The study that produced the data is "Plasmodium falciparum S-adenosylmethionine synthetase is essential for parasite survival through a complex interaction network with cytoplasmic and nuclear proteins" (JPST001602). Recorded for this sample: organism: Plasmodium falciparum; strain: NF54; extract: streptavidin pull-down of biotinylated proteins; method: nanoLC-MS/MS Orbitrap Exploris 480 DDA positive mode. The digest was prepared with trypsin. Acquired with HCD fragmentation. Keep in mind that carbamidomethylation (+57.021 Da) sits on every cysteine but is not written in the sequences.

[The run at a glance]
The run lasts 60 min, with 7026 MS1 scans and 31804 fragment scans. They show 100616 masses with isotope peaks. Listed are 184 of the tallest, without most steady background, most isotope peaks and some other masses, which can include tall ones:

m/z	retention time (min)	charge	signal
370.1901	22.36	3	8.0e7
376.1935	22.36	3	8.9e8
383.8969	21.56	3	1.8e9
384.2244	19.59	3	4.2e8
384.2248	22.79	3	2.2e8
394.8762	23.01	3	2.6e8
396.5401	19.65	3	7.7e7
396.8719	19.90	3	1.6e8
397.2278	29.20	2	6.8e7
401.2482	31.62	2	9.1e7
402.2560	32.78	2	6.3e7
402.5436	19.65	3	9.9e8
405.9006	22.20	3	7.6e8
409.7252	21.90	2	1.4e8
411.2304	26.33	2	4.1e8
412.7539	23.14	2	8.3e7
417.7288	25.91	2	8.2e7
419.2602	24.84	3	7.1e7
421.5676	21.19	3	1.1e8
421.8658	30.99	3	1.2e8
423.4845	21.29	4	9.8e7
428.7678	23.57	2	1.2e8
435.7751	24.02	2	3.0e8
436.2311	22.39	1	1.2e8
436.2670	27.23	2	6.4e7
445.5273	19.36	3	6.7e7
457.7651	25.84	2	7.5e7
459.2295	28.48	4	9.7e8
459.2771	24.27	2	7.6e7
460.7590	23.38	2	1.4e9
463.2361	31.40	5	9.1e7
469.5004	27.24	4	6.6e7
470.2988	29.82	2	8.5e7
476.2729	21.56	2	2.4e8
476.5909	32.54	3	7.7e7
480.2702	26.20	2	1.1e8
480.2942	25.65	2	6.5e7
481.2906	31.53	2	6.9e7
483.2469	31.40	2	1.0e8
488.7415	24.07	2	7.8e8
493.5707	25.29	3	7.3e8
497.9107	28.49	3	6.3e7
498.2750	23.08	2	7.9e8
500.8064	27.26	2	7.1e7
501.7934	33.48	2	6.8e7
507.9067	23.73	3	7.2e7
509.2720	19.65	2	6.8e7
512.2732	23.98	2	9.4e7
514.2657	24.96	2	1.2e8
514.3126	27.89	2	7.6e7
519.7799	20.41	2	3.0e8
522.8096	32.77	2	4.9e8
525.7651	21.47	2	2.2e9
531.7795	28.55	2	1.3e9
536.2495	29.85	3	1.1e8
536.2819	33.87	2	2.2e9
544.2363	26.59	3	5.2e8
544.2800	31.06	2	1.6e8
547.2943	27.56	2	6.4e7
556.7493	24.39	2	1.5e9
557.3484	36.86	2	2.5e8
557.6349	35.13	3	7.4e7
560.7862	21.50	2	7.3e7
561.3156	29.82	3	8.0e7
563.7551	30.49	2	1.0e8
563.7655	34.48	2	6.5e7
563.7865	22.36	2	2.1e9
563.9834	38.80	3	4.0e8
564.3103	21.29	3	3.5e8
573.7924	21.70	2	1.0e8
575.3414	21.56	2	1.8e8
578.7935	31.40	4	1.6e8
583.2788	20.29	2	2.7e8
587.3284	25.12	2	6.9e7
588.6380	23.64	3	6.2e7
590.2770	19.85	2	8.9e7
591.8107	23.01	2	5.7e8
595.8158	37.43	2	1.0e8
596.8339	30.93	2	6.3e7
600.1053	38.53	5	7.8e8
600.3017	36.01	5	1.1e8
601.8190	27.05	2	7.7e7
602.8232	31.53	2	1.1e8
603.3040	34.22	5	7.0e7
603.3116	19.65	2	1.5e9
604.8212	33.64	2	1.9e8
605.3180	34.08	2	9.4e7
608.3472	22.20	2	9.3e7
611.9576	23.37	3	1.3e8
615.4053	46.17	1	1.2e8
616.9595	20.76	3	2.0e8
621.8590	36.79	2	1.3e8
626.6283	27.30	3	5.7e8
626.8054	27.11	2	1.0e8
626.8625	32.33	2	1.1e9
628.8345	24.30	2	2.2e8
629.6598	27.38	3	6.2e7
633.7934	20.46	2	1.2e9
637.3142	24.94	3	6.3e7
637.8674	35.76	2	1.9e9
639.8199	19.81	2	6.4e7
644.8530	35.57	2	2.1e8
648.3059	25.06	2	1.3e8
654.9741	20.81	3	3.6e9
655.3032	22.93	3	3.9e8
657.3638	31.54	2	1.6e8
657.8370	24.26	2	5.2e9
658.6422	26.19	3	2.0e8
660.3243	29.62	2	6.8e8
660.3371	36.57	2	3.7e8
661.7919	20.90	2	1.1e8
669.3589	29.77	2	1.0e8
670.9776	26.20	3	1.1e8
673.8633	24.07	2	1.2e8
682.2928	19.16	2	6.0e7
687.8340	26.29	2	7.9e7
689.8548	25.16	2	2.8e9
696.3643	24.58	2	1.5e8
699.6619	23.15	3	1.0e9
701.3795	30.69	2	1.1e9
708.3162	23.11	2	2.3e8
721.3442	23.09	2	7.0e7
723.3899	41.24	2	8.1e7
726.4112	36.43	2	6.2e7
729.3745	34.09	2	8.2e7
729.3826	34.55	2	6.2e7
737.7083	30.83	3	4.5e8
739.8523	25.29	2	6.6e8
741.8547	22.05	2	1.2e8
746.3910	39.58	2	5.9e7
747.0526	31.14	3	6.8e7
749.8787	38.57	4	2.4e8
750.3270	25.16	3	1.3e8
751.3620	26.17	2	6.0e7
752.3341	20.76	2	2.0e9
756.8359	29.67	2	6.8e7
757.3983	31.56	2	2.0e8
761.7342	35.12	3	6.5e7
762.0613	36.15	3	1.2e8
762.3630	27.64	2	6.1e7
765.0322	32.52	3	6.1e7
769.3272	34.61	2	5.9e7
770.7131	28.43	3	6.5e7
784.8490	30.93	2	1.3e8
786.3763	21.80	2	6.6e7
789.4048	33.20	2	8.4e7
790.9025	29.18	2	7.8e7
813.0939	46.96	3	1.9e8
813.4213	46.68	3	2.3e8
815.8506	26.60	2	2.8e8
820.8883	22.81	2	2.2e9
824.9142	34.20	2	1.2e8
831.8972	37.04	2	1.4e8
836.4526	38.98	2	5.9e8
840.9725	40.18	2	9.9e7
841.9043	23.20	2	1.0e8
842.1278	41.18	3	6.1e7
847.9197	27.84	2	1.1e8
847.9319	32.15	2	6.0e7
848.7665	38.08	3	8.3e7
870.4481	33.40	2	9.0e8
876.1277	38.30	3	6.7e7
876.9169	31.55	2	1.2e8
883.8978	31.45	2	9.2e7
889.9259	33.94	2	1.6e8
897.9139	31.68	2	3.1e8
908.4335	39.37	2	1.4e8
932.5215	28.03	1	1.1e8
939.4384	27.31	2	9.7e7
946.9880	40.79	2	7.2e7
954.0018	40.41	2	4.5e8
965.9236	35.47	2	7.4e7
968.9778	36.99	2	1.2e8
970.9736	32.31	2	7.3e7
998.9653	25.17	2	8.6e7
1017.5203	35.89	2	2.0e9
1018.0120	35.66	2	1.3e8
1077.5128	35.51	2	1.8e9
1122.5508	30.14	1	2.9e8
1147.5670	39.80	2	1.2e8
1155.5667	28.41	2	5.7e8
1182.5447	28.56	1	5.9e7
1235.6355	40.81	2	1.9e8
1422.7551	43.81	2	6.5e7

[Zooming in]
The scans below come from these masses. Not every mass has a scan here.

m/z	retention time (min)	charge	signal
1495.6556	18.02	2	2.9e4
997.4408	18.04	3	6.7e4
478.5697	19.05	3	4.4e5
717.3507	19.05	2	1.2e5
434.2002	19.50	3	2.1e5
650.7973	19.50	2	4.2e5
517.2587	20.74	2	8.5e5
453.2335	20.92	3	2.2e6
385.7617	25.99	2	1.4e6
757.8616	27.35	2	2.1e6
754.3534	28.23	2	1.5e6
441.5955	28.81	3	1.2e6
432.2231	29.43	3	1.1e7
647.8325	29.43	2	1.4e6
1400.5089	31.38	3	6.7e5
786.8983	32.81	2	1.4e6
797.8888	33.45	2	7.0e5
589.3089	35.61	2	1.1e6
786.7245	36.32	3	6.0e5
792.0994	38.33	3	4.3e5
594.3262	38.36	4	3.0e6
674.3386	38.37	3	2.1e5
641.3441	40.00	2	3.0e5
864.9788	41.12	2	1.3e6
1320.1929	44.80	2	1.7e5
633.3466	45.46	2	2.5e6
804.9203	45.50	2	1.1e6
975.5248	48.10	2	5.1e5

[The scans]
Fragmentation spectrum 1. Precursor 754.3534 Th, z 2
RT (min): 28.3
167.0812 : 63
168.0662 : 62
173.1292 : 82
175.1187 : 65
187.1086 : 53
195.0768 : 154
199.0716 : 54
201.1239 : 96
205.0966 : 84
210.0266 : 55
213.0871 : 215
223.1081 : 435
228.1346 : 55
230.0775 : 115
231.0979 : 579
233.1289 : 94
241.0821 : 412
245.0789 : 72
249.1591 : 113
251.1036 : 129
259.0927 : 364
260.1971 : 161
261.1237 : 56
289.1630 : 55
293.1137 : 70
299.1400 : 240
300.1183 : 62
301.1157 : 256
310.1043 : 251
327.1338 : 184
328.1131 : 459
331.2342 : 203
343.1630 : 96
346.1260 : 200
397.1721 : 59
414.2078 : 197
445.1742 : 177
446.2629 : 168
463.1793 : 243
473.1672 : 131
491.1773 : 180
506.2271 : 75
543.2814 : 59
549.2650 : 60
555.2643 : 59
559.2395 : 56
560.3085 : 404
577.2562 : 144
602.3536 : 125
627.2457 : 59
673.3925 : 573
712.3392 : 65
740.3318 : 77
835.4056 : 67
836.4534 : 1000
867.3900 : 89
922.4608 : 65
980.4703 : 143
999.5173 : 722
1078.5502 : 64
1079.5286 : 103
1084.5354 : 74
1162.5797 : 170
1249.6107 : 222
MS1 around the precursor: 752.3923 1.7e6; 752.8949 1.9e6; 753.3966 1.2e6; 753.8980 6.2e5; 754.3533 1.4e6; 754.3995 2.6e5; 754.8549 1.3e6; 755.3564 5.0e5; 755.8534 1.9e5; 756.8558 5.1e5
First choice: EESYYYINDAIK
Chance of being right: 0.99
Not ruled out: none found
Matched peaks: 223.11 -> internal-SY-CO, 228.13 -> internal-IN, 230.08 -> internal-ND, 231.10 -> a2, 241.08 -> b2-H2O, 251.10 -> internal-SY, 259.09 -> b2, 260.20 -> y2, 299.14 -> internal-YY-CO, 301.12 -> internal-NDA, 327.13 -> internal-YY, 328.11 -> b3-H2O, 331.23 -> y3, 343.16 -> internal-IND, 346.13 -> b3, 446.26 -> y4, 491.18 -> b4-H2O, 506.23 -> internal-YIND, 543.28 -> y5-NH3, 560.31 -> y5, 673.39 -> y6, 836.45 -> y7, 999.52 -> y8, 1162.58 -> y9, 1249.61 -> y10

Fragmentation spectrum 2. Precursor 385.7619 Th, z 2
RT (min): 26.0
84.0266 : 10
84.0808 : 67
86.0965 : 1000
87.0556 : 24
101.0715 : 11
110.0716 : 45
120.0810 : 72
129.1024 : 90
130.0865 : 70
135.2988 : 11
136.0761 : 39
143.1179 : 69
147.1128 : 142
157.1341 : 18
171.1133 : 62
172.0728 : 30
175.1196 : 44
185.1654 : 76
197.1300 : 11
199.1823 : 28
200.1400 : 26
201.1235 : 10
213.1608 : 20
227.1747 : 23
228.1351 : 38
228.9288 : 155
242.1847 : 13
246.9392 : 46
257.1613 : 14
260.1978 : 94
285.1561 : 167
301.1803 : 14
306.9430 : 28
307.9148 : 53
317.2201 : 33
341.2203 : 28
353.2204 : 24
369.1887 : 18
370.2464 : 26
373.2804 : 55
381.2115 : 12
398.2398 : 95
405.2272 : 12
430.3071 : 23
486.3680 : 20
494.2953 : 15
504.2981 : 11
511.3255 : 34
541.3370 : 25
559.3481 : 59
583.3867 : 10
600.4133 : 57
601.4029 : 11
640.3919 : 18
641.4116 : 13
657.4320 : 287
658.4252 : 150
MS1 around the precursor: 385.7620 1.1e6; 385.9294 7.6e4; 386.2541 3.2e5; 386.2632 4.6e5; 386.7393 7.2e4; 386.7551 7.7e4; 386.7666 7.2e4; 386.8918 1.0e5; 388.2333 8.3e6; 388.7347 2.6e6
First choice: LGNIIIK
Chance of being right: 0.99
Not ruled out: none found
Matched peaks: 84.08 -> imm K-NH3, 86.10 -> imm L/I, 87.06 -> imm N, 129.10 -> y1-H2O, 130.09 -> y1-NH3, 143.12 -> a2, 147.11 -> y1, 171.11 -> b2, 172.07 -> internal-GN, 199.18 -> internal-II-CO, 200.14 -> internal-NI-CO, 227.17 -> internal-II, 228.14 -> internal-NI, 242.18 -> y2-H2O, 257.16 -> a3, 260.20 -> y2, 285.16 -> b3, 341.22 -> internal-NII, 370.25 -> a4, 373.28 -> y3, 381.21 -> b4-NH3, 398.24 -> b4, 486.37 -> y4, 494.30 -> b5-NH3, 511.33 -> b5, 583.39 -> y5-NH3, 600.41 -> y5, 657.43 -> y6

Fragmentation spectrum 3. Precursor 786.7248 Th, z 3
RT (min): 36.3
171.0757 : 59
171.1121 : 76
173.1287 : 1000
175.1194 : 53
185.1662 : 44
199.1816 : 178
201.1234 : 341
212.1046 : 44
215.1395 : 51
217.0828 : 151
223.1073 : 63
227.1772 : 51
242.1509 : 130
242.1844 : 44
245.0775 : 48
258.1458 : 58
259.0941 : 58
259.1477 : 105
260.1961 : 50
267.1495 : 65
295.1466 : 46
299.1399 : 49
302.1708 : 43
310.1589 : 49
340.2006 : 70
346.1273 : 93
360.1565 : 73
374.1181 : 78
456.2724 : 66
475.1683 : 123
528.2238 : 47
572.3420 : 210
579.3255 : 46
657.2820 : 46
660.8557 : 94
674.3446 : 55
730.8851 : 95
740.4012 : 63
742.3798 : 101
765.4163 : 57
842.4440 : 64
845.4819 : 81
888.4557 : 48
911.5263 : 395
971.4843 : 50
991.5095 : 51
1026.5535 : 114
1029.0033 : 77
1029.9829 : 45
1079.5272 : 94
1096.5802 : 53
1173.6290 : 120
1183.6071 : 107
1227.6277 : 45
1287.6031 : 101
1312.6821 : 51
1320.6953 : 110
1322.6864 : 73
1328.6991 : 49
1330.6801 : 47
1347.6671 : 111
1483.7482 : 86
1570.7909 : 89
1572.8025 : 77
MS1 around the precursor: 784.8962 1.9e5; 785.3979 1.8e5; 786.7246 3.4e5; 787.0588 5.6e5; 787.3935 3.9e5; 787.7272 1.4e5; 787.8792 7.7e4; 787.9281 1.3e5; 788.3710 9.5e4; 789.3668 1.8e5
First choice: SLTDEEISYFFDPNKPSLQK
Chance of being right: 0.99
Not ruled out: none found
Matched peaks: 173.13 -> a2, 201.12 -> b2, 212.10 -> internal-PN, 215.14 -> internal-LT, 217.08 -> internal-TD, 242.15 -> internal-LQ, 245.08 -> internal-DE, 258.15 -> y2-NH3, 259.09 -> internal-EE, 267.15 -> internal-FF-CO, 295.15 -> internal-FF, 302.17 -> b3, 340.20 -> internal-PNK, 346.13 -> internal-TDE, 360.16 -> internal-FDP, 374.12 -> internal-DEE, 456.27 -> y8^2, 475.17 -> internal-TDEE, 528.22 -> b5-H2O, 572.34 -> y5, 657.28 -> b6-H2O, 660.86 -> y11^2, 742.38 -> y12^2, 842.44 -> y14^2, 911.53 -> y8, 971.48 -> y16^2, 1026.55 -> y9, 1029.00 -> y17^2, 1079.53 -> y18^2, 1173.63 -> y10, 1320.70 -> y11, 1483.75 -> y12, 1570.79 -> y13

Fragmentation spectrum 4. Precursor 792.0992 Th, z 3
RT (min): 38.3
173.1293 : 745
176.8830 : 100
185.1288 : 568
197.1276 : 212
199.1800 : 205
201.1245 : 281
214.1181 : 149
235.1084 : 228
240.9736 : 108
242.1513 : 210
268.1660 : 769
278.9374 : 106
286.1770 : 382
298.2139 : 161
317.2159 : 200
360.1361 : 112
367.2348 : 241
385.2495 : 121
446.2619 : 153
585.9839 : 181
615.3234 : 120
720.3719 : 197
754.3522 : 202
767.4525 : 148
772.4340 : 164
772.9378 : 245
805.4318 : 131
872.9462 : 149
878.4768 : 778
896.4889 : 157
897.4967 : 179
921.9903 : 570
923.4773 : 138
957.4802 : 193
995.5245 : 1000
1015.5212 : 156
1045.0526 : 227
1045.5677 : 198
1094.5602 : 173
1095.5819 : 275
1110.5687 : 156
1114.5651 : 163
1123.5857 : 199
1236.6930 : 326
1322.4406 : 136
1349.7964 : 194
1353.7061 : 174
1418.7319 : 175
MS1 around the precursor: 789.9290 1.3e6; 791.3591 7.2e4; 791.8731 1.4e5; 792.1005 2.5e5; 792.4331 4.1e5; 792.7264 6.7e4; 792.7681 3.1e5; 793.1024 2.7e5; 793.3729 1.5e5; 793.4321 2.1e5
First choice: AITVFSPDGHLLQVEHALEAVK
Chance of being right: 0.99
Not ruled out: none found
Matched peaks: 173.13 -> internal-TV-CO, 185.13 -> b2, 201.12 -> internal-TV, 235.11 -> internal-FS, 242.15 -> internal-LQ, 268.17 -> b3-H2O, 286.18 -> b3, 317.22 -> y3, 367.23 -> b4-H2O, 385.25 -> b4, 446.26 -> y4, 767.45 -> y7, 772.43 -> y14^2, 772.94 -> y14^2+i, 872.95 -> b16^2, 878.48 -> y16^2, 896.49 -> y8, 897.50 -> y8+i, 921.99 -> y17^2, 995.52 -> y18^2, 1045.05 -> y19^2, 1095.58 -> y20^2, 1236.69 -> y11, 1349.80 -> y12

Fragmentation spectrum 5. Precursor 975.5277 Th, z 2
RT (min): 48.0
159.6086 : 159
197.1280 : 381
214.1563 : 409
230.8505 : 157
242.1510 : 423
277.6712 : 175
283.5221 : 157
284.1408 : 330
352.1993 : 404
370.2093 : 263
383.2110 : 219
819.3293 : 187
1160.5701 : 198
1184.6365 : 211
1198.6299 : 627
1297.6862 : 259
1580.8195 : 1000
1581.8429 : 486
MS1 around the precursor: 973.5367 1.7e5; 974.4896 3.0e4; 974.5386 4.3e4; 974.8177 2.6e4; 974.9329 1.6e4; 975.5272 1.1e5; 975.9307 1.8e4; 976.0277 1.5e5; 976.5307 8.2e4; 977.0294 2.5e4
First choice: QIQPWVFDYISDVIVK
Chance of being right: 0.90
Not ruled out: none found
Matched peaks: 214.16 -> a2, 242.15 -> b2, 352.20 -> b3-H2O, 370.21 -> b3, 1198.63 -> y10, 1297.69 -> y11, 1580.82 -> y13

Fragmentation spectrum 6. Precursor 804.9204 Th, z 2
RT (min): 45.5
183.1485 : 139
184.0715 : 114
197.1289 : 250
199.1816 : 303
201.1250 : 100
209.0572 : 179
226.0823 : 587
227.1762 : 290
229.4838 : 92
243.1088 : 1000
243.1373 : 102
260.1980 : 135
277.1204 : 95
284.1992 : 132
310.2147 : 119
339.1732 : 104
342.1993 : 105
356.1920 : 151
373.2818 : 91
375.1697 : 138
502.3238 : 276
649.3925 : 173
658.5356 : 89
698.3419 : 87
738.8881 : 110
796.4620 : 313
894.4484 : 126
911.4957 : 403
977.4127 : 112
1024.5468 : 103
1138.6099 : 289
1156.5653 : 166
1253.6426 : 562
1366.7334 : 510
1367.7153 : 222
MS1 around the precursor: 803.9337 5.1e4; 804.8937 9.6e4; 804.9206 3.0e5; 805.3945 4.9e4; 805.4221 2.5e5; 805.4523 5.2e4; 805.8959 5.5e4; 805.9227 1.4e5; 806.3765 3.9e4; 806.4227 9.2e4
First choice: NQLDNLDFFELLK
Chance of being right: 0.99
Not ruled out: none found
Matched peaks: 199.18 -> internal-LL-CO, 226.08 -> b2-NH3, 227.18 -> internal-LL, 243.11 -> b2, 260.20 -> y2, 277.12 -> internal-FE, 356.19 -> b3, 373.28 -> y3, 502.32 -> y4, 649.39 -> y5, 698.34 -> b6, 738.89 -> y12-H2O^2, 796.46 -> y6, 894.45 -> y7-NH3, 911.50 -> y7, 1138.61 -> y9, 1253.64 -> y10, 1366.73 -> y11

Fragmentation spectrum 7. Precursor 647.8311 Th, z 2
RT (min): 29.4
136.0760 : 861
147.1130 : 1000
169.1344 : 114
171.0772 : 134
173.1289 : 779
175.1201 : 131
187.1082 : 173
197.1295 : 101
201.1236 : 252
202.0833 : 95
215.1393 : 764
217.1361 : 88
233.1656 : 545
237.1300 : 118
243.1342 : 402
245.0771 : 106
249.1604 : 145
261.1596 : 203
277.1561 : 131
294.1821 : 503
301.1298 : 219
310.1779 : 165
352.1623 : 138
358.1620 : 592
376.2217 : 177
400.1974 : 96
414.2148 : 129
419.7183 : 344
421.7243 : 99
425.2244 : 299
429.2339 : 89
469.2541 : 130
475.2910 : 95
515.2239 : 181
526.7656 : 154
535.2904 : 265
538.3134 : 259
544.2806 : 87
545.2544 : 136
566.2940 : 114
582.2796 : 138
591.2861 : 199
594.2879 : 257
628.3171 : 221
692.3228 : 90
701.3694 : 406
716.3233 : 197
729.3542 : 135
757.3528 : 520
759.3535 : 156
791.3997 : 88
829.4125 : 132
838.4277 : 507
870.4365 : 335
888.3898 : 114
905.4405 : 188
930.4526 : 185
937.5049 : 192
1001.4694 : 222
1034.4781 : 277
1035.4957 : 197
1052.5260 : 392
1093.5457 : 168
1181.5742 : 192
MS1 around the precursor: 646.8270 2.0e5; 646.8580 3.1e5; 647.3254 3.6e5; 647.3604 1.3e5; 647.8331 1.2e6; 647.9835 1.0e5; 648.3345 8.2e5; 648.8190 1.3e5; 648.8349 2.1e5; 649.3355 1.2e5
First choice: LEDVHYIMFK
Chance of being right: 0.99
Not ruled out: none found
Matched peaks: 136.08 -> imm Y, 147.11 -> y1, 215.14 -> a2, 243.13 -> b2, 245.08 -> internal-ED, 277.16 -> y2-NH3, 294.18 -> y2, 301.13 -> internal-HY, 352.16 -> internal-DVH, 358.16 -> b3, 400.20 -> internal-VHY, 414.21 -> internal-HYI, 419.72 -> y6^2, 425.22 -> y3, 469.25 -> y7^2, 515.22 -> internal-DVHY, 526.77 -> y8^2, 545.25 -> internal-HYIM, 566.29 -> a5, 582.28 -> y9-H2O^2, 591.29 -> y9^2, 594.29 -> b5, 701.37 -> y5, 729.35 -> a6, 757.35 -> b6, 838.43 -> y6, 870.44 -> b7, 937.50 -> y7, 1001.47 -> b8, 1035.50 -> y8-NH3, 1052.53 -> y8, 1181.57 -> y9

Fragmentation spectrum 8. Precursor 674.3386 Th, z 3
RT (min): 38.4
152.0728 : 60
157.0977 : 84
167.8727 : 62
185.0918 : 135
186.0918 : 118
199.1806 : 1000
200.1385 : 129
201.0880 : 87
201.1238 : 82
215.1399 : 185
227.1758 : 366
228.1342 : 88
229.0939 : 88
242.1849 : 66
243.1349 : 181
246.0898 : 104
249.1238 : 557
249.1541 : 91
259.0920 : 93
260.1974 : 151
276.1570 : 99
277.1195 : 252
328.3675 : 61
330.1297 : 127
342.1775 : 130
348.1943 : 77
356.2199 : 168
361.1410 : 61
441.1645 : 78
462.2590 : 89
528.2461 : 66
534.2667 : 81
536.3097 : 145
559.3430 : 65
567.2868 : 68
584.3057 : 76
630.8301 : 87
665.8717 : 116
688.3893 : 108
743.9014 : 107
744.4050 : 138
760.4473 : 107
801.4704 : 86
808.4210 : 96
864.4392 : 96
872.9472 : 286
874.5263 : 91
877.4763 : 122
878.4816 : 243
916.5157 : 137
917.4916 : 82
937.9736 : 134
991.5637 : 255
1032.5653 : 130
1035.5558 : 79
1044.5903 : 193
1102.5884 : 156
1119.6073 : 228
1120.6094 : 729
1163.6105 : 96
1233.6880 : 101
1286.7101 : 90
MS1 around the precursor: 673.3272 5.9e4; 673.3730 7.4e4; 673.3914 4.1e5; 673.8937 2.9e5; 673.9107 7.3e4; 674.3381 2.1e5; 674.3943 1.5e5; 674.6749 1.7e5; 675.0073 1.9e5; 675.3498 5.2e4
First choice: FEEEAEEIKDLEADILK
Chance of being right: 0.99
Not ruled out: none found
Matched peaks: 242.18 -> y2-H2O, 249.12 -> a2, 260.20 -> y2, 277.12 -> b2, 330.13 -> internal-EEA, 559.34 -> y5, 688.39 -> y6, 743.90 -> y13^2, 744.41 -> y13^2+i, 801.47 -> y7, 808.42 -> y14^2, 864.44 -> y15-NH3^2, 872.95 -> y15^2, 916.52 -> y8, 1044.59 -> y9, 1286.71 -> y11

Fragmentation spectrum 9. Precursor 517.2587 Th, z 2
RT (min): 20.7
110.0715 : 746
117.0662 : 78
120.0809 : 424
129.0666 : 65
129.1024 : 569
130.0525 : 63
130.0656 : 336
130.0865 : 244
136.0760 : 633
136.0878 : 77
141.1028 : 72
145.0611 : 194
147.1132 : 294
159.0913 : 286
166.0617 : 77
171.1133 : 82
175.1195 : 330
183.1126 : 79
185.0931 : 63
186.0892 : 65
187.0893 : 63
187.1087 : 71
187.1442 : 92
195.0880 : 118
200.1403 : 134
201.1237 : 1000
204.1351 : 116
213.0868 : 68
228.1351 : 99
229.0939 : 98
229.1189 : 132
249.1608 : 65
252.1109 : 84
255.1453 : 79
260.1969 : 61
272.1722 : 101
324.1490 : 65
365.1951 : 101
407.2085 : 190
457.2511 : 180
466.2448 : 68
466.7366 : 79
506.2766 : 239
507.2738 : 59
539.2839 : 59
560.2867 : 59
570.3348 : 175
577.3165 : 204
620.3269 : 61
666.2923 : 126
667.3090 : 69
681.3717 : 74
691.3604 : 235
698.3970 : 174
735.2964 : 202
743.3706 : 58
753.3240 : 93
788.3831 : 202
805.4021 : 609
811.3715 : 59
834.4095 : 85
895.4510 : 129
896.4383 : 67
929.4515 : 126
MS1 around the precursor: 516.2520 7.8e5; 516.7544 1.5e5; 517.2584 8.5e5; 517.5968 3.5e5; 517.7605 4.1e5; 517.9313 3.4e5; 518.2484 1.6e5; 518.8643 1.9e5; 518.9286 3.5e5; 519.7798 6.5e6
First choice: DINNAVTMR
Chance of being right: 0.95
Not ruled out: none found
Matched peaks: 175.12 -> y1, 201.12 -> a2, 229.12 -> b2, 407.21 -> y3, 506.28 -> y4, 560.29 -> y5-NH3, 577.32 -> y5, 691.36 -> y6, 805.40 -> y7

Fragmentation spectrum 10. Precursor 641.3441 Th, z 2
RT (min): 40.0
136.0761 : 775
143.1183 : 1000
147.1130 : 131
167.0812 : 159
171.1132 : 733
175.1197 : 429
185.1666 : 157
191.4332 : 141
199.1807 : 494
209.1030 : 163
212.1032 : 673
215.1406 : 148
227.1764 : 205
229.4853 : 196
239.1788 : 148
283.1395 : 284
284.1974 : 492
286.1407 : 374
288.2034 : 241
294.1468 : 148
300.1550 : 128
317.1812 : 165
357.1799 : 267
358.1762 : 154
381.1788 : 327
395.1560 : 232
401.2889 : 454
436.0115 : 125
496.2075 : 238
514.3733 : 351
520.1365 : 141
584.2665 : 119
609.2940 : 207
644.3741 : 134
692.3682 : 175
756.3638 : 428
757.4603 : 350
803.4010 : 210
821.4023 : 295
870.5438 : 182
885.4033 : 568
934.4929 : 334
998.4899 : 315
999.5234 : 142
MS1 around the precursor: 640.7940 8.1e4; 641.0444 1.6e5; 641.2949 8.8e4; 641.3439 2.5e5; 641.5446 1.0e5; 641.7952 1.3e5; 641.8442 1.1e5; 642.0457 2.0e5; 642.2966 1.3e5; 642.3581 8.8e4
First choice: GILLEFLDSM(ox)K
Chance of being right: 0.99
Not ruled out: none found
Matched peaks: 143.12 -> a2, 147.11 -> y1, 171.11 -> b2, 284.20 -> b3, 294.15 -> y2, 317.18 -> y3-CH4SO, 381.18 -> y3, 496.21 -> y4, 609.29 -> y5, 756.36 -> y6, 821.40 -> y7-CH4SO, 885.40 -> y7, 934.49 -> y8-CH4SO, 998.49 -> y8

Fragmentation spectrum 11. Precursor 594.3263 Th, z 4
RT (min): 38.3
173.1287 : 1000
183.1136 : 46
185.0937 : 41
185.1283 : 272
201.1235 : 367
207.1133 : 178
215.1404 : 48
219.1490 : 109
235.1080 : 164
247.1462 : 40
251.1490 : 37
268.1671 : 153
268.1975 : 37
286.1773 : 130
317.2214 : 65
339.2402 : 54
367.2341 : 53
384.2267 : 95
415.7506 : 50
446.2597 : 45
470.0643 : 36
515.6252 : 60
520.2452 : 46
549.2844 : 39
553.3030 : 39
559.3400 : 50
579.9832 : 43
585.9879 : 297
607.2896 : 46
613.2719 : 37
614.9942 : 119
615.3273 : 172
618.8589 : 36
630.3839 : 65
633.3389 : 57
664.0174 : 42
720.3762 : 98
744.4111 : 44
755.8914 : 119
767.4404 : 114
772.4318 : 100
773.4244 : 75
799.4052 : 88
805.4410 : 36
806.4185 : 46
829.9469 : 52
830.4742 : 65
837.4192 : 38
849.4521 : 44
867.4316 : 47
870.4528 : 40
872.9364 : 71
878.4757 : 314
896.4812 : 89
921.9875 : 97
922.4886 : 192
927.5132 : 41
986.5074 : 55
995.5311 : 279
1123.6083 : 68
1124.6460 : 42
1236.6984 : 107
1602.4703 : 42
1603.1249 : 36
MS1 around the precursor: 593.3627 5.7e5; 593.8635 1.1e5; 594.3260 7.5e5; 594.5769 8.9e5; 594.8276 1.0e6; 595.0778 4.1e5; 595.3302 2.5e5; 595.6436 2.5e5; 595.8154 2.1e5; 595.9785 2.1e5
Same neutral mass as scan 4, at another charge and at about the same time. Shared peaks include scan 4's y4, y7, y8, y11, y14^2, y16^2, y17^2 and y18^2.
First choice: AITVFSPDGHLLQVEHALEAVK
Chance of being right: 0.99
Not ruled out: none found
Matched peaks: 173.13 -> internal-TV-CO, 183.11 -> internal-TV-H2O, 185.09 -> internal-SP, 185.13 -> b2, 201.12 -> internal-TV, 207.11 -> internal-FS-CO, 215.14 -> internal-IT, 219.15 -> internal-VF-CO, 235.11 -> internal-FS, 247.15 -> internal-VF, 251.15 -> internal-HL, 268.17 -> b3-H2O, 286.18 -> b3, 317.22 -> y3, 367.23 -> b4-H2O, 384.23 -> y7^2, 446.26 -> y4, 553.30 -> y10-H2O^2, 559.34 -> y5, 585.99 -> y16^3, 614.99 -> y17^3, 615.33 -> y17^3+i, 618.86 -> y11^2, 630.38 -> y6, 633.34 -> internal-PDGHLL, 664.02 -> y18^3, 767.44 -> y7, 772.43 -> y14^2, 829.95 -> y15^2, 878.48 -> y16^2, 896.48 -> y8, 921.99 -> y17^2, 922.49 -> y17^2+i, 986.51 -> y18-H2O^2, 995.53 -> y18^2, 1123.61 -> y10, 1236.70 -> y11

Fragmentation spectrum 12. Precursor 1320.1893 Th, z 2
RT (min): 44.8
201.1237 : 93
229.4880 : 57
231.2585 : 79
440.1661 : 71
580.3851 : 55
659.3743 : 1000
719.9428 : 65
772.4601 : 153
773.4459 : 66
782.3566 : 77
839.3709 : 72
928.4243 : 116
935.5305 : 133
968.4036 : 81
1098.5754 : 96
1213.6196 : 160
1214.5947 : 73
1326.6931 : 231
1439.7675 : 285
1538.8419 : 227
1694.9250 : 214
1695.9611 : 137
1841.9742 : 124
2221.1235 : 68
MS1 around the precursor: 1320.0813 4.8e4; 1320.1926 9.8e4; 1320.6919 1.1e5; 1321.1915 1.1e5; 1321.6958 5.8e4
First choice: EVLNNNNFGVVIIDYYLPNTSIK
Chance of being right: 0.90
Not ruled out: none found
Matched peaks: 201.12 -> a2, 659.37 -> y6, 772.46 -> y7, 928.42 -> b8-NH3, 935.53 -> y8, 1098.58 -> y9, 1213.62 -> y10, 1326.69 -> y11, 1439.77 -> y12, 1538.84 -> y13, 1694.93 -> y15, 1841.97 -> y16

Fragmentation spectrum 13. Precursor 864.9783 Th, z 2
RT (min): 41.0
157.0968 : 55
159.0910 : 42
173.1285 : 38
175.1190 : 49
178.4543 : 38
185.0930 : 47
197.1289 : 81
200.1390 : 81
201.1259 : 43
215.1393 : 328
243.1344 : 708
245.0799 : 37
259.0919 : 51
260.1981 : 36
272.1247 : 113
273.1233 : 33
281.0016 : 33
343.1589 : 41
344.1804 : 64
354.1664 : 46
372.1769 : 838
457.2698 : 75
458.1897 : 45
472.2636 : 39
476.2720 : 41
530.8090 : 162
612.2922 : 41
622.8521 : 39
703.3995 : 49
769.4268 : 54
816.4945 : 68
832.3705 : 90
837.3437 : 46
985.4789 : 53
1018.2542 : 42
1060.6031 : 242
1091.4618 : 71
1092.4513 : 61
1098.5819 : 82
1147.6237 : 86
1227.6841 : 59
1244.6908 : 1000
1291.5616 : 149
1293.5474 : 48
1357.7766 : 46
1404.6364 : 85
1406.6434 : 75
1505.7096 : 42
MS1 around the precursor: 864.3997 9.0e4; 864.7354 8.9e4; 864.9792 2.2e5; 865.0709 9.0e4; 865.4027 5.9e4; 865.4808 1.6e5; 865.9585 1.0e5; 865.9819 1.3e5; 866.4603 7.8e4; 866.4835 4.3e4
First choice: LEEIPSPFLNISEIK
Chance of being right: 0.99
Not ruled out: none found
Matched peaks: 157.10 -> internal-PS-CO, 173.13 -> internal-IS-CO, 185.09 -> internal-PS, 201.13 -> internal-IS, 215.14 -> a2, 243.13 -> b2, 259.09 -> internal-EE, 260.20 -> y2, 344.18 -> a3, 354.17 -> b3-H2O, 372.18 -> b3, 476.27 -> y4, 530.81 -> y9^2, 622.85 -> y11^2, 703.40 -> y6, 1060.60 -> y9, 1244.69 -> y11, 1357.78 -> y12

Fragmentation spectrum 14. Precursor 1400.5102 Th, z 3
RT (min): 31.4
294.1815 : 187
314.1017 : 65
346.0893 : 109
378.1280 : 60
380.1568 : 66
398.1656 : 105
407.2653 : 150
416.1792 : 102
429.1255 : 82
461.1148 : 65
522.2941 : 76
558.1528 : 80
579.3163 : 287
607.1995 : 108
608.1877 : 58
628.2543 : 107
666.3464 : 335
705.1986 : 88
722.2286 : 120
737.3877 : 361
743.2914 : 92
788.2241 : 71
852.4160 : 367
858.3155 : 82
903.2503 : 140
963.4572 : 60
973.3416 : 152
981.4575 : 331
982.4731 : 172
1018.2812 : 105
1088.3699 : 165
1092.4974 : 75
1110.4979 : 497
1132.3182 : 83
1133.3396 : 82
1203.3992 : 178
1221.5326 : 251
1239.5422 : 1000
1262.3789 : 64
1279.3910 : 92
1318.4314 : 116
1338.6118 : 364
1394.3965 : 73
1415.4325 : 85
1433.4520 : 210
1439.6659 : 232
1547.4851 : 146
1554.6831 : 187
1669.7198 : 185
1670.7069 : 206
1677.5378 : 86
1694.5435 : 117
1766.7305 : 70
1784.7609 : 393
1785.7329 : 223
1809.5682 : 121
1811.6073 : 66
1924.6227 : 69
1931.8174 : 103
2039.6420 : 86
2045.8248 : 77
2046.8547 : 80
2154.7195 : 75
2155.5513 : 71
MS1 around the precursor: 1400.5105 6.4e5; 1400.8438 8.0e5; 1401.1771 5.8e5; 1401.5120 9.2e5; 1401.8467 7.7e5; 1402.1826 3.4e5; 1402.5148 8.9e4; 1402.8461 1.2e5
First choice: DDGKPDDDDDDDDNFDDDDNFDDDTVEEEDASGDLFK
Chance of being right: 0.99
Not ruled out: none found
Matched peaks: 294.18 -> y2, 346.09 -> internal-DDD, 378.13 -> internal-FDD, 398.17 -> b4-H2O, 407.27 -> y3, 416.18 -> b4, 461.11 -> internal-DDDD, 522.29 -> y4, 579.32 -> y5, 628.25 -> b6, 666.35 -> y6, 737.39 -> y7, 743.29 -> b7, 852.42 -> y8, 858.32 -> b8, 963.46 -> y9-H2O, 973.34 -> b9, 981.46 -> y9, 1088.37 -> b10, 1092.50 -> y10-H2O, 1110.50 -> y10, 1203.40 -> b11, 1221.53 -> y11-H2O, 1239.54 -> y11, 1318.43 -> b12, 1338.61 -> y12, 1415.43 -> b13-H2O, 1433.45 -> b13, 1439.67 -> y13, 1547.49 -> b14, 1554.68 -> y14, 1669.72 -> y15, 1677.54 -> b15-NH3, 1694.54 -> b15, 1766.73 -> y16-H2O, 1784.76 -> y16, 1809.57 -> b16, 1924.62 -> b17, 1931.82 -> y17, 2039.64 -> b18, 2045.82 -> y18

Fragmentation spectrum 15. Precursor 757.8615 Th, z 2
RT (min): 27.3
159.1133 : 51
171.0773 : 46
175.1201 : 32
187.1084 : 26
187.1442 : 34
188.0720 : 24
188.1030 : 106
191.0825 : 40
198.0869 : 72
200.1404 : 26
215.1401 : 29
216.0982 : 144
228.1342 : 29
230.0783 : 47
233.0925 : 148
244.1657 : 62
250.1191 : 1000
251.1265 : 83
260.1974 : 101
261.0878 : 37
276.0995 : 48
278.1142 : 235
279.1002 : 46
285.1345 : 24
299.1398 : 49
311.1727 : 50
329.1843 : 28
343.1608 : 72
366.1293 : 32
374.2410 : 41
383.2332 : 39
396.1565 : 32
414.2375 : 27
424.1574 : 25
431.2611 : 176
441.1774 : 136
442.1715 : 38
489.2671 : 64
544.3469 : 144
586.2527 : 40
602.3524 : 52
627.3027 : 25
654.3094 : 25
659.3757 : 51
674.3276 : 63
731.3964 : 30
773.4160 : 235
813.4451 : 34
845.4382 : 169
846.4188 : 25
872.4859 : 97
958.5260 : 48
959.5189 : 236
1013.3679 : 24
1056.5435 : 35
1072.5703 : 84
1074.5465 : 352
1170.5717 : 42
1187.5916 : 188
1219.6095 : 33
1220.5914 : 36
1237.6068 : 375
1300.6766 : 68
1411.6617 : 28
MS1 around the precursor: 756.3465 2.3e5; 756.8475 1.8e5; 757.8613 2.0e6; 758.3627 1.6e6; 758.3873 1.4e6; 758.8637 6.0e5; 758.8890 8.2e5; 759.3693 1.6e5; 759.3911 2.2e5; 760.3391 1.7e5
First choice: NYYDSVNDLGNIK
Chance of being right: 0.99
Not ruled out: none found
Matched peaks: 159.11 -> internal-SV-CO, 187.11 -> internal-SV, 200.14 -> internal-NI-CO, 228.13 -> internal-NI, 230.08 -> internal-ND, 250.12 -> a2, 260.20 -> y2, 261.09 -> b2-NH3, 278.11 -> b2, 279.10 -> internal-YD, 343.16 -> internal-NDL, 366.13 -> internal-YDS, 374.24 -> y3, 414.24 -> y4-NH3, 431.26 -> y4, 441.18 -> b3, 544.35 -> y5, 659.38 -> y6, 773.42 -> y7, 872.49 -> y8, 959.52 -> y9, 1056.54 -> y10-H2O, 1074.55 -> y10, 1219.61 -> y11-H2O, 1220.59 -> y11-NH3, 1237.61 -> y11
Apparently also in the isolation window: NTIDNINEINDIK (2+, m/z 758.39): 216.10 -> b2, 329.18 -> b3, 489.27 -> y4, 602.35 -> y5, 731.40 -> y6, 845.44 -> y7, 958.53 -> y8, 1072.57 -> y9, 1187.59 -> y10, 1300.68 -> y11

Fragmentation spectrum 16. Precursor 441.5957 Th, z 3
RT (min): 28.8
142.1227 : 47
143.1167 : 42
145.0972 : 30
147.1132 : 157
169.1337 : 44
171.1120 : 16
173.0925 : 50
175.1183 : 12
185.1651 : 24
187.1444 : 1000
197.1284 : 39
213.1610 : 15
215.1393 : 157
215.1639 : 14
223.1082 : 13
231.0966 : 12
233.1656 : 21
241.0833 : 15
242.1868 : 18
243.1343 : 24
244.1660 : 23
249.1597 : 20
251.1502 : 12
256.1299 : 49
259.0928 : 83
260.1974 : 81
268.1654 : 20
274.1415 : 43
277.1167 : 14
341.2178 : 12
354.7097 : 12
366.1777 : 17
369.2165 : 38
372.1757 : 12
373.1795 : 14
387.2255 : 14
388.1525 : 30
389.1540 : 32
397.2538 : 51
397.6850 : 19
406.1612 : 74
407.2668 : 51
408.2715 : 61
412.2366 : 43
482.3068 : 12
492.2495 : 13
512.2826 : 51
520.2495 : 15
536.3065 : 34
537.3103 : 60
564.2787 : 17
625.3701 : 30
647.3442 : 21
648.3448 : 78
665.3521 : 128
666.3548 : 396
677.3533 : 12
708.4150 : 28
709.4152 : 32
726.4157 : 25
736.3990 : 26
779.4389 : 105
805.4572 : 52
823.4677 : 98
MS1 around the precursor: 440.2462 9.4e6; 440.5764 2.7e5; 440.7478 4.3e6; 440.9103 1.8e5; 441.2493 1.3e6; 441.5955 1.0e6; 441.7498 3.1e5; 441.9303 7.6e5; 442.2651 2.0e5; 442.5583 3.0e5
First choice: ITATLPTIN(deam)HLK
Chance of being right: 0.99
Not ruled out: none found
Matched peaks: 145.10 -> internal-TA-CO, 147.11 -> y1, 173.09 -> internal-TA, 187.14 -> a2, 197.13 -> b2-H2O, 215.14 -> b2, 242.19 -> y2-H2O, 251.15 -> internal-HL, 256.13 -> internal-TAT-H2O, 260.20 -> y2, 268.17 -> b3-H2O, 274.14 -> internal-TAT, 354.71 -> y6-H2O^2, 366.18 -> internal-IN(deam)H, 369.22 -> b4-H2O, 387.23 -> b4, 397.25 -> y3, 412.24 -> y7^2, 512.28 -> y4, 564.28 -> internal-PTIN(deam)H, 625.37 -> y5, 726.42 -> y6, 805.46 -> y7-H2O, 823.47 -> y7

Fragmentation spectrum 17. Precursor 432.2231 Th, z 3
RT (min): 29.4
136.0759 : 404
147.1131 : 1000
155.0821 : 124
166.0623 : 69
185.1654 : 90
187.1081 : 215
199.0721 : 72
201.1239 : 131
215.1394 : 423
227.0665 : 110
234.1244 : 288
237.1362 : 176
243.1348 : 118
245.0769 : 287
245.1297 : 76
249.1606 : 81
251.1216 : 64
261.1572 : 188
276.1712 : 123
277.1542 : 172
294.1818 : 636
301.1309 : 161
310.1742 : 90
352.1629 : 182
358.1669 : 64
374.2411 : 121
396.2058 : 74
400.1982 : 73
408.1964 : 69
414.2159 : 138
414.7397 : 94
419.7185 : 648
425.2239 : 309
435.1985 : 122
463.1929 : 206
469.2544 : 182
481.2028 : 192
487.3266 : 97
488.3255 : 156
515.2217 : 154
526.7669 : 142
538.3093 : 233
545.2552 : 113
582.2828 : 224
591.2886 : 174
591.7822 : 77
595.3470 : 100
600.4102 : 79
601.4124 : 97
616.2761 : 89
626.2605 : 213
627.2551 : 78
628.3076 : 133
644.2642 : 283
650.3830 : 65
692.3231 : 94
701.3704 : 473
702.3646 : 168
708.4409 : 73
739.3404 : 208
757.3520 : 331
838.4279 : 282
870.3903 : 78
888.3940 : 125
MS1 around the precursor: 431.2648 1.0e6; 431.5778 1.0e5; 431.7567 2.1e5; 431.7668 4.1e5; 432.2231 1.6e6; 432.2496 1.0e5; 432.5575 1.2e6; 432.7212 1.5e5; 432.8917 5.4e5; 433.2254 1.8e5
Same neutral mass as scan 7, in a different charge state and at about the same time. Recurring here: that scan's y2, y3, y5, y6, y6^2, y7^2, y8^2 and y9^2.
First choice: LEDVHYIMFK
Chance of being right: 0.99
Not ruled out: none found
Matched peaks: 136.08 -> imm Y, 147.11 -> y1, 215.14 -> a2, 227.07 -> internal-ED-H2O, 237.14 -> internal-VH, 243.13 -> b2, 245.08 -> internal-ED, 276.17 -> y2-H2O, 277.15 -> y2-NH3, 294.18 -> y2, 301.13 -> internal-HY, 352.16 -> internal-DVH, 400.20 -> internal-VHY, 408.20 -> y3-NH3, 414.22 -> internal-HYI, 419.72 -> y6^2, 425.22 -> y3, 469.25 -> y7^2, 481.20 -> internal-EDVH, 526.77 -> y8^2, 538.31 -> y4, 545.26 -> internal-HYIM, 582.28 -> y9-H2O^2, 591.29 -> y9^2, 701.37 -> y5, 739.34 -> b6-H2O, 757.35 -> b6, 838.43 -> y6

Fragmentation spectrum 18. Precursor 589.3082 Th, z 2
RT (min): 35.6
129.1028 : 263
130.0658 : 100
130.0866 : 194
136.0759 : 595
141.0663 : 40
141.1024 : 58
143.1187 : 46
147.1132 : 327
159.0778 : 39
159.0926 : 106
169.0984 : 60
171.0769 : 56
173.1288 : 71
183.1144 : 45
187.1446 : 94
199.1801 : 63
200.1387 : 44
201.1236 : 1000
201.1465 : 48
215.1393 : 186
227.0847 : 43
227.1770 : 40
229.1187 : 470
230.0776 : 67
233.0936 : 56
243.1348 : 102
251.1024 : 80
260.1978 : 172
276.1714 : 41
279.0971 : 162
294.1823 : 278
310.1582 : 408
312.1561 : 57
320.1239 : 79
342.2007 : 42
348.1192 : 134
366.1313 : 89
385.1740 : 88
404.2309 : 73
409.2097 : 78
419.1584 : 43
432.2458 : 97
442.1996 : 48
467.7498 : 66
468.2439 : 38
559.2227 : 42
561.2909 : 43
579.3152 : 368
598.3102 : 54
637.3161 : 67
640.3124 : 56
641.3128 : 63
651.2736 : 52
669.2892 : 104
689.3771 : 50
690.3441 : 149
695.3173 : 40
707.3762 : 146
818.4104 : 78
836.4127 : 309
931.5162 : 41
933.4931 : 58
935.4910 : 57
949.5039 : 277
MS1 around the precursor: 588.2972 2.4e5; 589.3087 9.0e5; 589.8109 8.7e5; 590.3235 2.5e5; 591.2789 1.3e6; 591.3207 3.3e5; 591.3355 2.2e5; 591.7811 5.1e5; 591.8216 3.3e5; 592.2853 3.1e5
First choice: DLLEQFGDLK
Chance of being right: 0.99
Not ruled out: none found
Matched peaks: 129.10 -> y1-H2O, 130.09 -> y1-NH3, 147.11 -> y1, 199.18 -> internal-LL-CO, 201.12 -> a2, 215.14 -> internal-LE-CO, 227.18 -> internal-LL, 229.12 -> b2, 243.13 -> internal-LE, 260.20 -> y2, 320.12 -> internal-FGD, 342.20 -> b3, 432.25 -> y4, 579.32 -> y5, 690.34 -> y6-NH3, 707.38 -> y6, 818.41 -> y7-H2O, 836.41 -> y7, 949.50 -> y8

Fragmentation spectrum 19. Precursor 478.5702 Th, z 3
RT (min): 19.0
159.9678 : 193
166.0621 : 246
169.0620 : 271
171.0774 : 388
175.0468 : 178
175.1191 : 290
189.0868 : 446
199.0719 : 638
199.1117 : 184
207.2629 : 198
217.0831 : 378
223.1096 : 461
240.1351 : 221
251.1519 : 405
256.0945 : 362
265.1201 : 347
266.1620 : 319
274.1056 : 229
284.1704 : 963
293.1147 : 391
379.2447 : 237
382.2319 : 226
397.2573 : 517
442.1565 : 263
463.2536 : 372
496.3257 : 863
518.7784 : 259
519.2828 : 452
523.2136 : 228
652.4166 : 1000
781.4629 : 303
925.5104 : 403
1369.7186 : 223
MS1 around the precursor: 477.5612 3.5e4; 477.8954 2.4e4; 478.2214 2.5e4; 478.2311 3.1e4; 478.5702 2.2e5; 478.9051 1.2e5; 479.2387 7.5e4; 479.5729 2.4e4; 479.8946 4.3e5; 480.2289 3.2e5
First choice: ESYEGSEGVVIHK
Chance of being right: 0.99
Not ruled out: none found
Matched peaks: 189.09 -> a2, 199.07 -> b2-H2O, 217.08 -> b2, 251.15 -> internal-IH, 256.09 -> internal-EGS-H2O, 265.12 -> internal-YE-CO, 266.16 -> y2-H2O, 274.11 -> internal-EGS, 284.17 -> y2, 293.11 -> internal-YE, 379.24 -> y3-H2O, 382.23 -> y7-H2O^2, 397.26 -> y3, 463.25 -> y9^2, 496.33 -> y4, 518.78 -> y10-H2O^2, 652.42 -> y6, 781.46 -> y7, 925.51 -> y9

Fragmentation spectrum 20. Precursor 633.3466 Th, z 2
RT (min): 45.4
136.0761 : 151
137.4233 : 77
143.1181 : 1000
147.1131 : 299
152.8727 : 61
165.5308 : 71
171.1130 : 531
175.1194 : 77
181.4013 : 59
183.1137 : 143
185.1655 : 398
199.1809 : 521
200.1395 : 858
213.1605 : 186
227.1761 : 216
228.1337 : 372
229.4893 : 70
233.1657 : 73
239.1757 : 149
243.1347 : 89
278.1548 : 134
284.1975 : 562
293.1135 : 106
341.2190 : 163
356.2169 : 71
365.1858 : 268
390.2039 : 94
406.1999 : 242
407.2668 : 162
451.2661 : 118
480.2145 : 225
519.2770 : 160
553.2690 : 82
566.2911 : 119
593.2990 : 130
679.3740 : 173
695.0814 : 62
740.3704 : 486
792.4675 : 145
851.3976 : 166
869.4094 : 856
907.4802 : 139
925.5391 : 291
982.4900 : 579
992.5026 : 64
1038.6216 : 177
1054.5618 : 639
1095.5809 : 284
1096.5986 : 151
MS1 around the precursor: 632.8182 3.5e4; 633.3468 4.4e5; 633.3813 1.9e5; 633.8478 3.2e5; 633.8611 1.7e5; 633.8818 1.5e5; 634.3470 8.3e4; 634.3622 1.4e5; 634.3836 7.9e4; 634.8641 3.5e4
Compared with scan 10, the neutral mass is about 16.00 Da lighter. Recurring here: that scan's b2, b3 and y1. Moved by the same mass: that scan's y2 to 278.15, y3 to 365.19, y4 to 480.21, y5 to 593.30, y6 to 740.37.
First choice: GILLEFLDSMK
Chance of being right: 0.99
Not ruled out: none found
Matched peaks: 143.12 -> a2, 147.11 -> y1, 171.11 -> b2, 199.18 -> internal-IL-CO, 227.18 -> internal-IL, 243.13 -> internal-LE, 278.15 -> y2, 284.20 -> b3, 356.22 -> internal-LLE, 365.19 -> y3, 390.20 -> internal-LEF, 480.21 -> y4, 593.30 -> y5, 740.37 -> y6, 851.40 -> y7-H2O, 869.41 -> y7, 982.49 -> y8, 1095.58 -> y9
Apparently also in the isolation window: LVFDILDLYR (2+, m/z 633.86): 175.12 -> y1, 213.16 -> b2, 451.27 -> y3, 566.29 -> y4, 679.37 -> y5, 792.47 -> y6, 1054.56 -> y8

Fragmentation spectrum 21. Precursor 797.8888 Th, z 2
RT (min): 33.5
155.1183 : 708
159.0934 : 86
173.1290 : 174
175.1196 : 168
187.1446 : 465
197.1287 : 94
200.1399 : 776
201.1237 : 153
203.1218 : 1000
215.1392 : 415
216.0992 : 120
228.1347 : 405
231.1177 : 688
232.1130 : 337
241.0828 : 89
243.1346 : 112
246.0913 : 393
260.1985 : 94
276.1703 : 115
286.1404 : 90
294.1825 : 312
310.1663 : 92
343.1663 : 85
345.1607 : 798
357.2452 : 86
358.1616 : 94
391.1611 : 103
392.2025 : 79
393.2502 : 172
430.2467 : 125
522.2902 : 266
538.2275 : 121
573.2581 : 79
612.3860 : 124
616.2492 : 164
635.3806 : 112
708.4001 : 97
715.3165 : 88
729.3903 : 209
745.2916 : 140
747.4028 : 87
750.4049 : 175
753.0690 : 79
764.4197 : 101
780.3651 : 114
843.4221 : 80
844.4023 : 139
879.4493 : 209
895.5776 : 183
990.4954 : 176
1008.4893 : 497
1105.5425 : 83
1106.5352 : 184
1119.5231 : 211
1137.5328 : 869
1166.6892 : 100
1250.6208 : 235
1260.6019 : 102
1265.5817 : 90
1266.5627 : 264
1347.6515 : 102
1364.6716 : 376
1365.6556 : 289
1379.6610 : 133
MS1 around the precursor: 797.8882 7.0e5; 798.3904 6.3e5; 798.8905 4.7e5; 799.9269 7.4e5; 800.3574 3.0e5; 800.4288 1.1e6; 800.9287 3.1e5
First choice: VMNIEEEDIEVFK
Chance of being right: 0.99
Not ruled out: none found
Matched peaks: 200.14 -> internal-NI-CO, 203.12 -> a2, 215.14 -> internal-IE-CO, 228.13 -> internal-NI, 231.12 -> b2, 243.13 -> internal-IE, 246.09 -> internal-MN, 276.17 -> y2-H2O, 294.18 -> y2, 345.16 -> b3, 358.16 -> internal-EDI, 393.25 -> y3, 522.29 -> y4, 635.38 -> y5, 750.40 -> y6, 879.45 -> y7, 990.50 -> y8-H2O, 1008.49 -> y8, 1119.52 -> y9-H2O, 1137.53 -> y9, 1250.62 -> y10, 1347.65 -> y11-NH3, 1364.67 -> y11

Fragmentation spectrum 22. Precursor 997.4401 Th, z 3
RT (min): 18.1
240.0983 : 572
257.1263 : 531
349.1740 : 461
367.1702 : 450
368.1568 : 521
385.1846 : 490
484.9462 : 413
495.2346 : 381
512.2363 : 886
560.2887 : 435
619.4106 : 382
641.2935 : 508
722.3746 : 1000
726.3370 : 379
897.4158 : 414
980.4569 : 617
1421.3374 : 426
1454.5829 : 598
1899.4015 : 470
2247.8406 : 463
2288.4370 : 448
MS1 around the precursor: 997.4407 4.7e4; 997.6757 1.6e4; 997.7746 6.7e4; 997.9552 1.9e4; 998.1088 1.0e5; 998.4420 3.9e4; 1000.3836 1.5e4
First choice: QQQQQQQQQQQQNDDEEEPIYSDK
Chance of being right: 0.90
Not ruled out: none found
Matched peaks: 240.10 -> b2-NH3, 257.13 -> b2, 349.17 -> y3, 367.17 -> b3-H2O, 368.16 -> b3-NH3, 385.18 -> b3, 495.23 -> b4-H2O, 512.24 -> y4, 641.29 -> b5, 722.37 -> y6, 897.42 -> b7, 980.46 -> y8

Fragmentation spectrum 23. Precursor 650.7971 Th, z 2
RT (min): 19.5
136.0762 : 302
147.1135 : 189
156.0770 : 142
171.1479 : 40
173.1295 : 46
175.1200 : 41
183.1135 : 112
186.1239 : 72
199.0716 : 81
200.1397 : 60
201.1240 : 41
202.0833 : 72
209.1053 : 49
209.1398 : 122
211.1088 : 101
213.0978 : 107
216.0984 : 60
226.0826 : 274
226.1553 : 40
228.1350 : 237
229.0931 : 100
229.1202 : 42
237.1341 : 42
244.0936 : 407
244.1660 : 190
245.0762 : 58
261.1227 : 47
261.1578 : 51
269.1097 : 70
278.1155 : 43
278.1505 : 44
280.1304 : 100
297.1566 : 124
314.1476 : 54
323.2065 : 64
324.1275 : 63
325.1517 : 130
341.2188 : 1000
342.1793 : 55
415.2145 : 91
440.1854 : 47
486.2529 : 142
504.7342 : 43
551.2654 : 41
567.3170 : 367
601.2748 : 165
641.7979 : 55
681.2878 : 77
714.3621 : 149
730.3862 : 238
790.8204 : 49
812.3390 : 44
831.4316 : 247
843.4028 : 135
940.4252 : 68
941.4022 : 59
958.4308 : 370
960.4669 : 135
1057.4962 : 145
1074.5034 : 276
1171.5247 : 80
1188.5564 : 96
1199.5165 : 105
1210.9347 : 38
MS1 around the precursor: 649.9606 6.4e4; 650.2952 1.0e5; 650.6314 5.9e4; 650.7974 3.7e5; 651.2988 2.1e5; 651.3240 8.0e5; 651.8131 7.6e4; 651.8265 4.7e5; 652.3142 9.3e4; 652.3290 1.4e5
First choice: ENVDEIDAHMK
Chance of being right: 0.99
Not ruled out: none found
Matched peaks: 147.11 -> y1, 216.10 -> a2, 226.08 -> b2-H2O, 244.09 -> b2, 261.12 -> y2-NH3, 278.15 -> y2, 325.15 -> b3-H2O, 415.21 -> y3, 440.19 -> b4-H2O, 486.25 -> y4, 601.27 -> y5, 641.80 -> precursor-H2O^2, 714.36 -> y6, 843.40 -> y7, 940.43 -> y8-H2O, 941.40 -> y8-NH3, 958.43 -> y8, 1057.50 -> y9, 1171.52 -> y10

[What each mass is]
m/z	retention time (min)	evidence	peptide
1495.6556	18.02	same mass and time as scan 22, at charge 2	QQQQQQQQQQQQNDDEEEPIYSDK
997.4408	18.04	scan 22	QQQQQQQQQQQQNDDEEEPIYSDK
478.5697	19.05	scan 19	ESYEGSEGVVIHK
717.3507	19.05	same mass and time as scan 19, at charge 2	ESYEGSEGVVIHK
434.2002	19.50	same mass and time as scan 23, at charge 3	ENVDEIDAHMK
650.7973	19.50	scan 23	ENVDEIDAHMK
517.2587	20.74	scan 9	DINNAVTMR
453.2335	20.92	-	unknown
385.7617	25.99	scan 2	LGNIIIK
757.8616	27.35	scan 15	NYYDSVNDLGNIK
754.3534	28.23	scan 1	EESYYYINDAIK
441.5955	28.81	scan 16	ITATLPTIN(deam)HLK
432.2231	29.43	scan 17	LEDVHYIMFK
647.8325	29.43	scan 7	LEDVHYIMFK
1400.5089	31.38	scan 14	DDGKPDDDDDDDDNFDDDDNFDDDTVEEEDASGDLFK
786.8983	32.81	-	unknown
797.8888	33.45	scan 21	VMNIEEEDIEVFK
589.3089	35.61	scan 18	DLLEQFGDLK
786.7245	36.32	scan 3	SLTDEEISYFFDPNKPSLQK
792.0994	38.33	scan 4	AITVFSPDGHLLQVEHALEAVK
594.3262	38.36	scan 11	AITVFSPDGHLLQVEHALEAVK
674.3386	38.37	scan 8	FEEEAEEIKDLEADILK
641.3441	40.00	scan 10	GILLEFLDSM(ox)K
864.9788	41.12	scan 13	LEEIPSPFLNISEIK
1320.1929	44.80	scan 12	EVLNNNNFGVVIIDYYLPNTSIK
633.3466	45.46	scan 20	GILLEFLDSMK
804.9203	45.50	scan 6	NQLDNLDFFELLK
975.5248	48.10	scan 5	QIQPWVFDYISDVIVK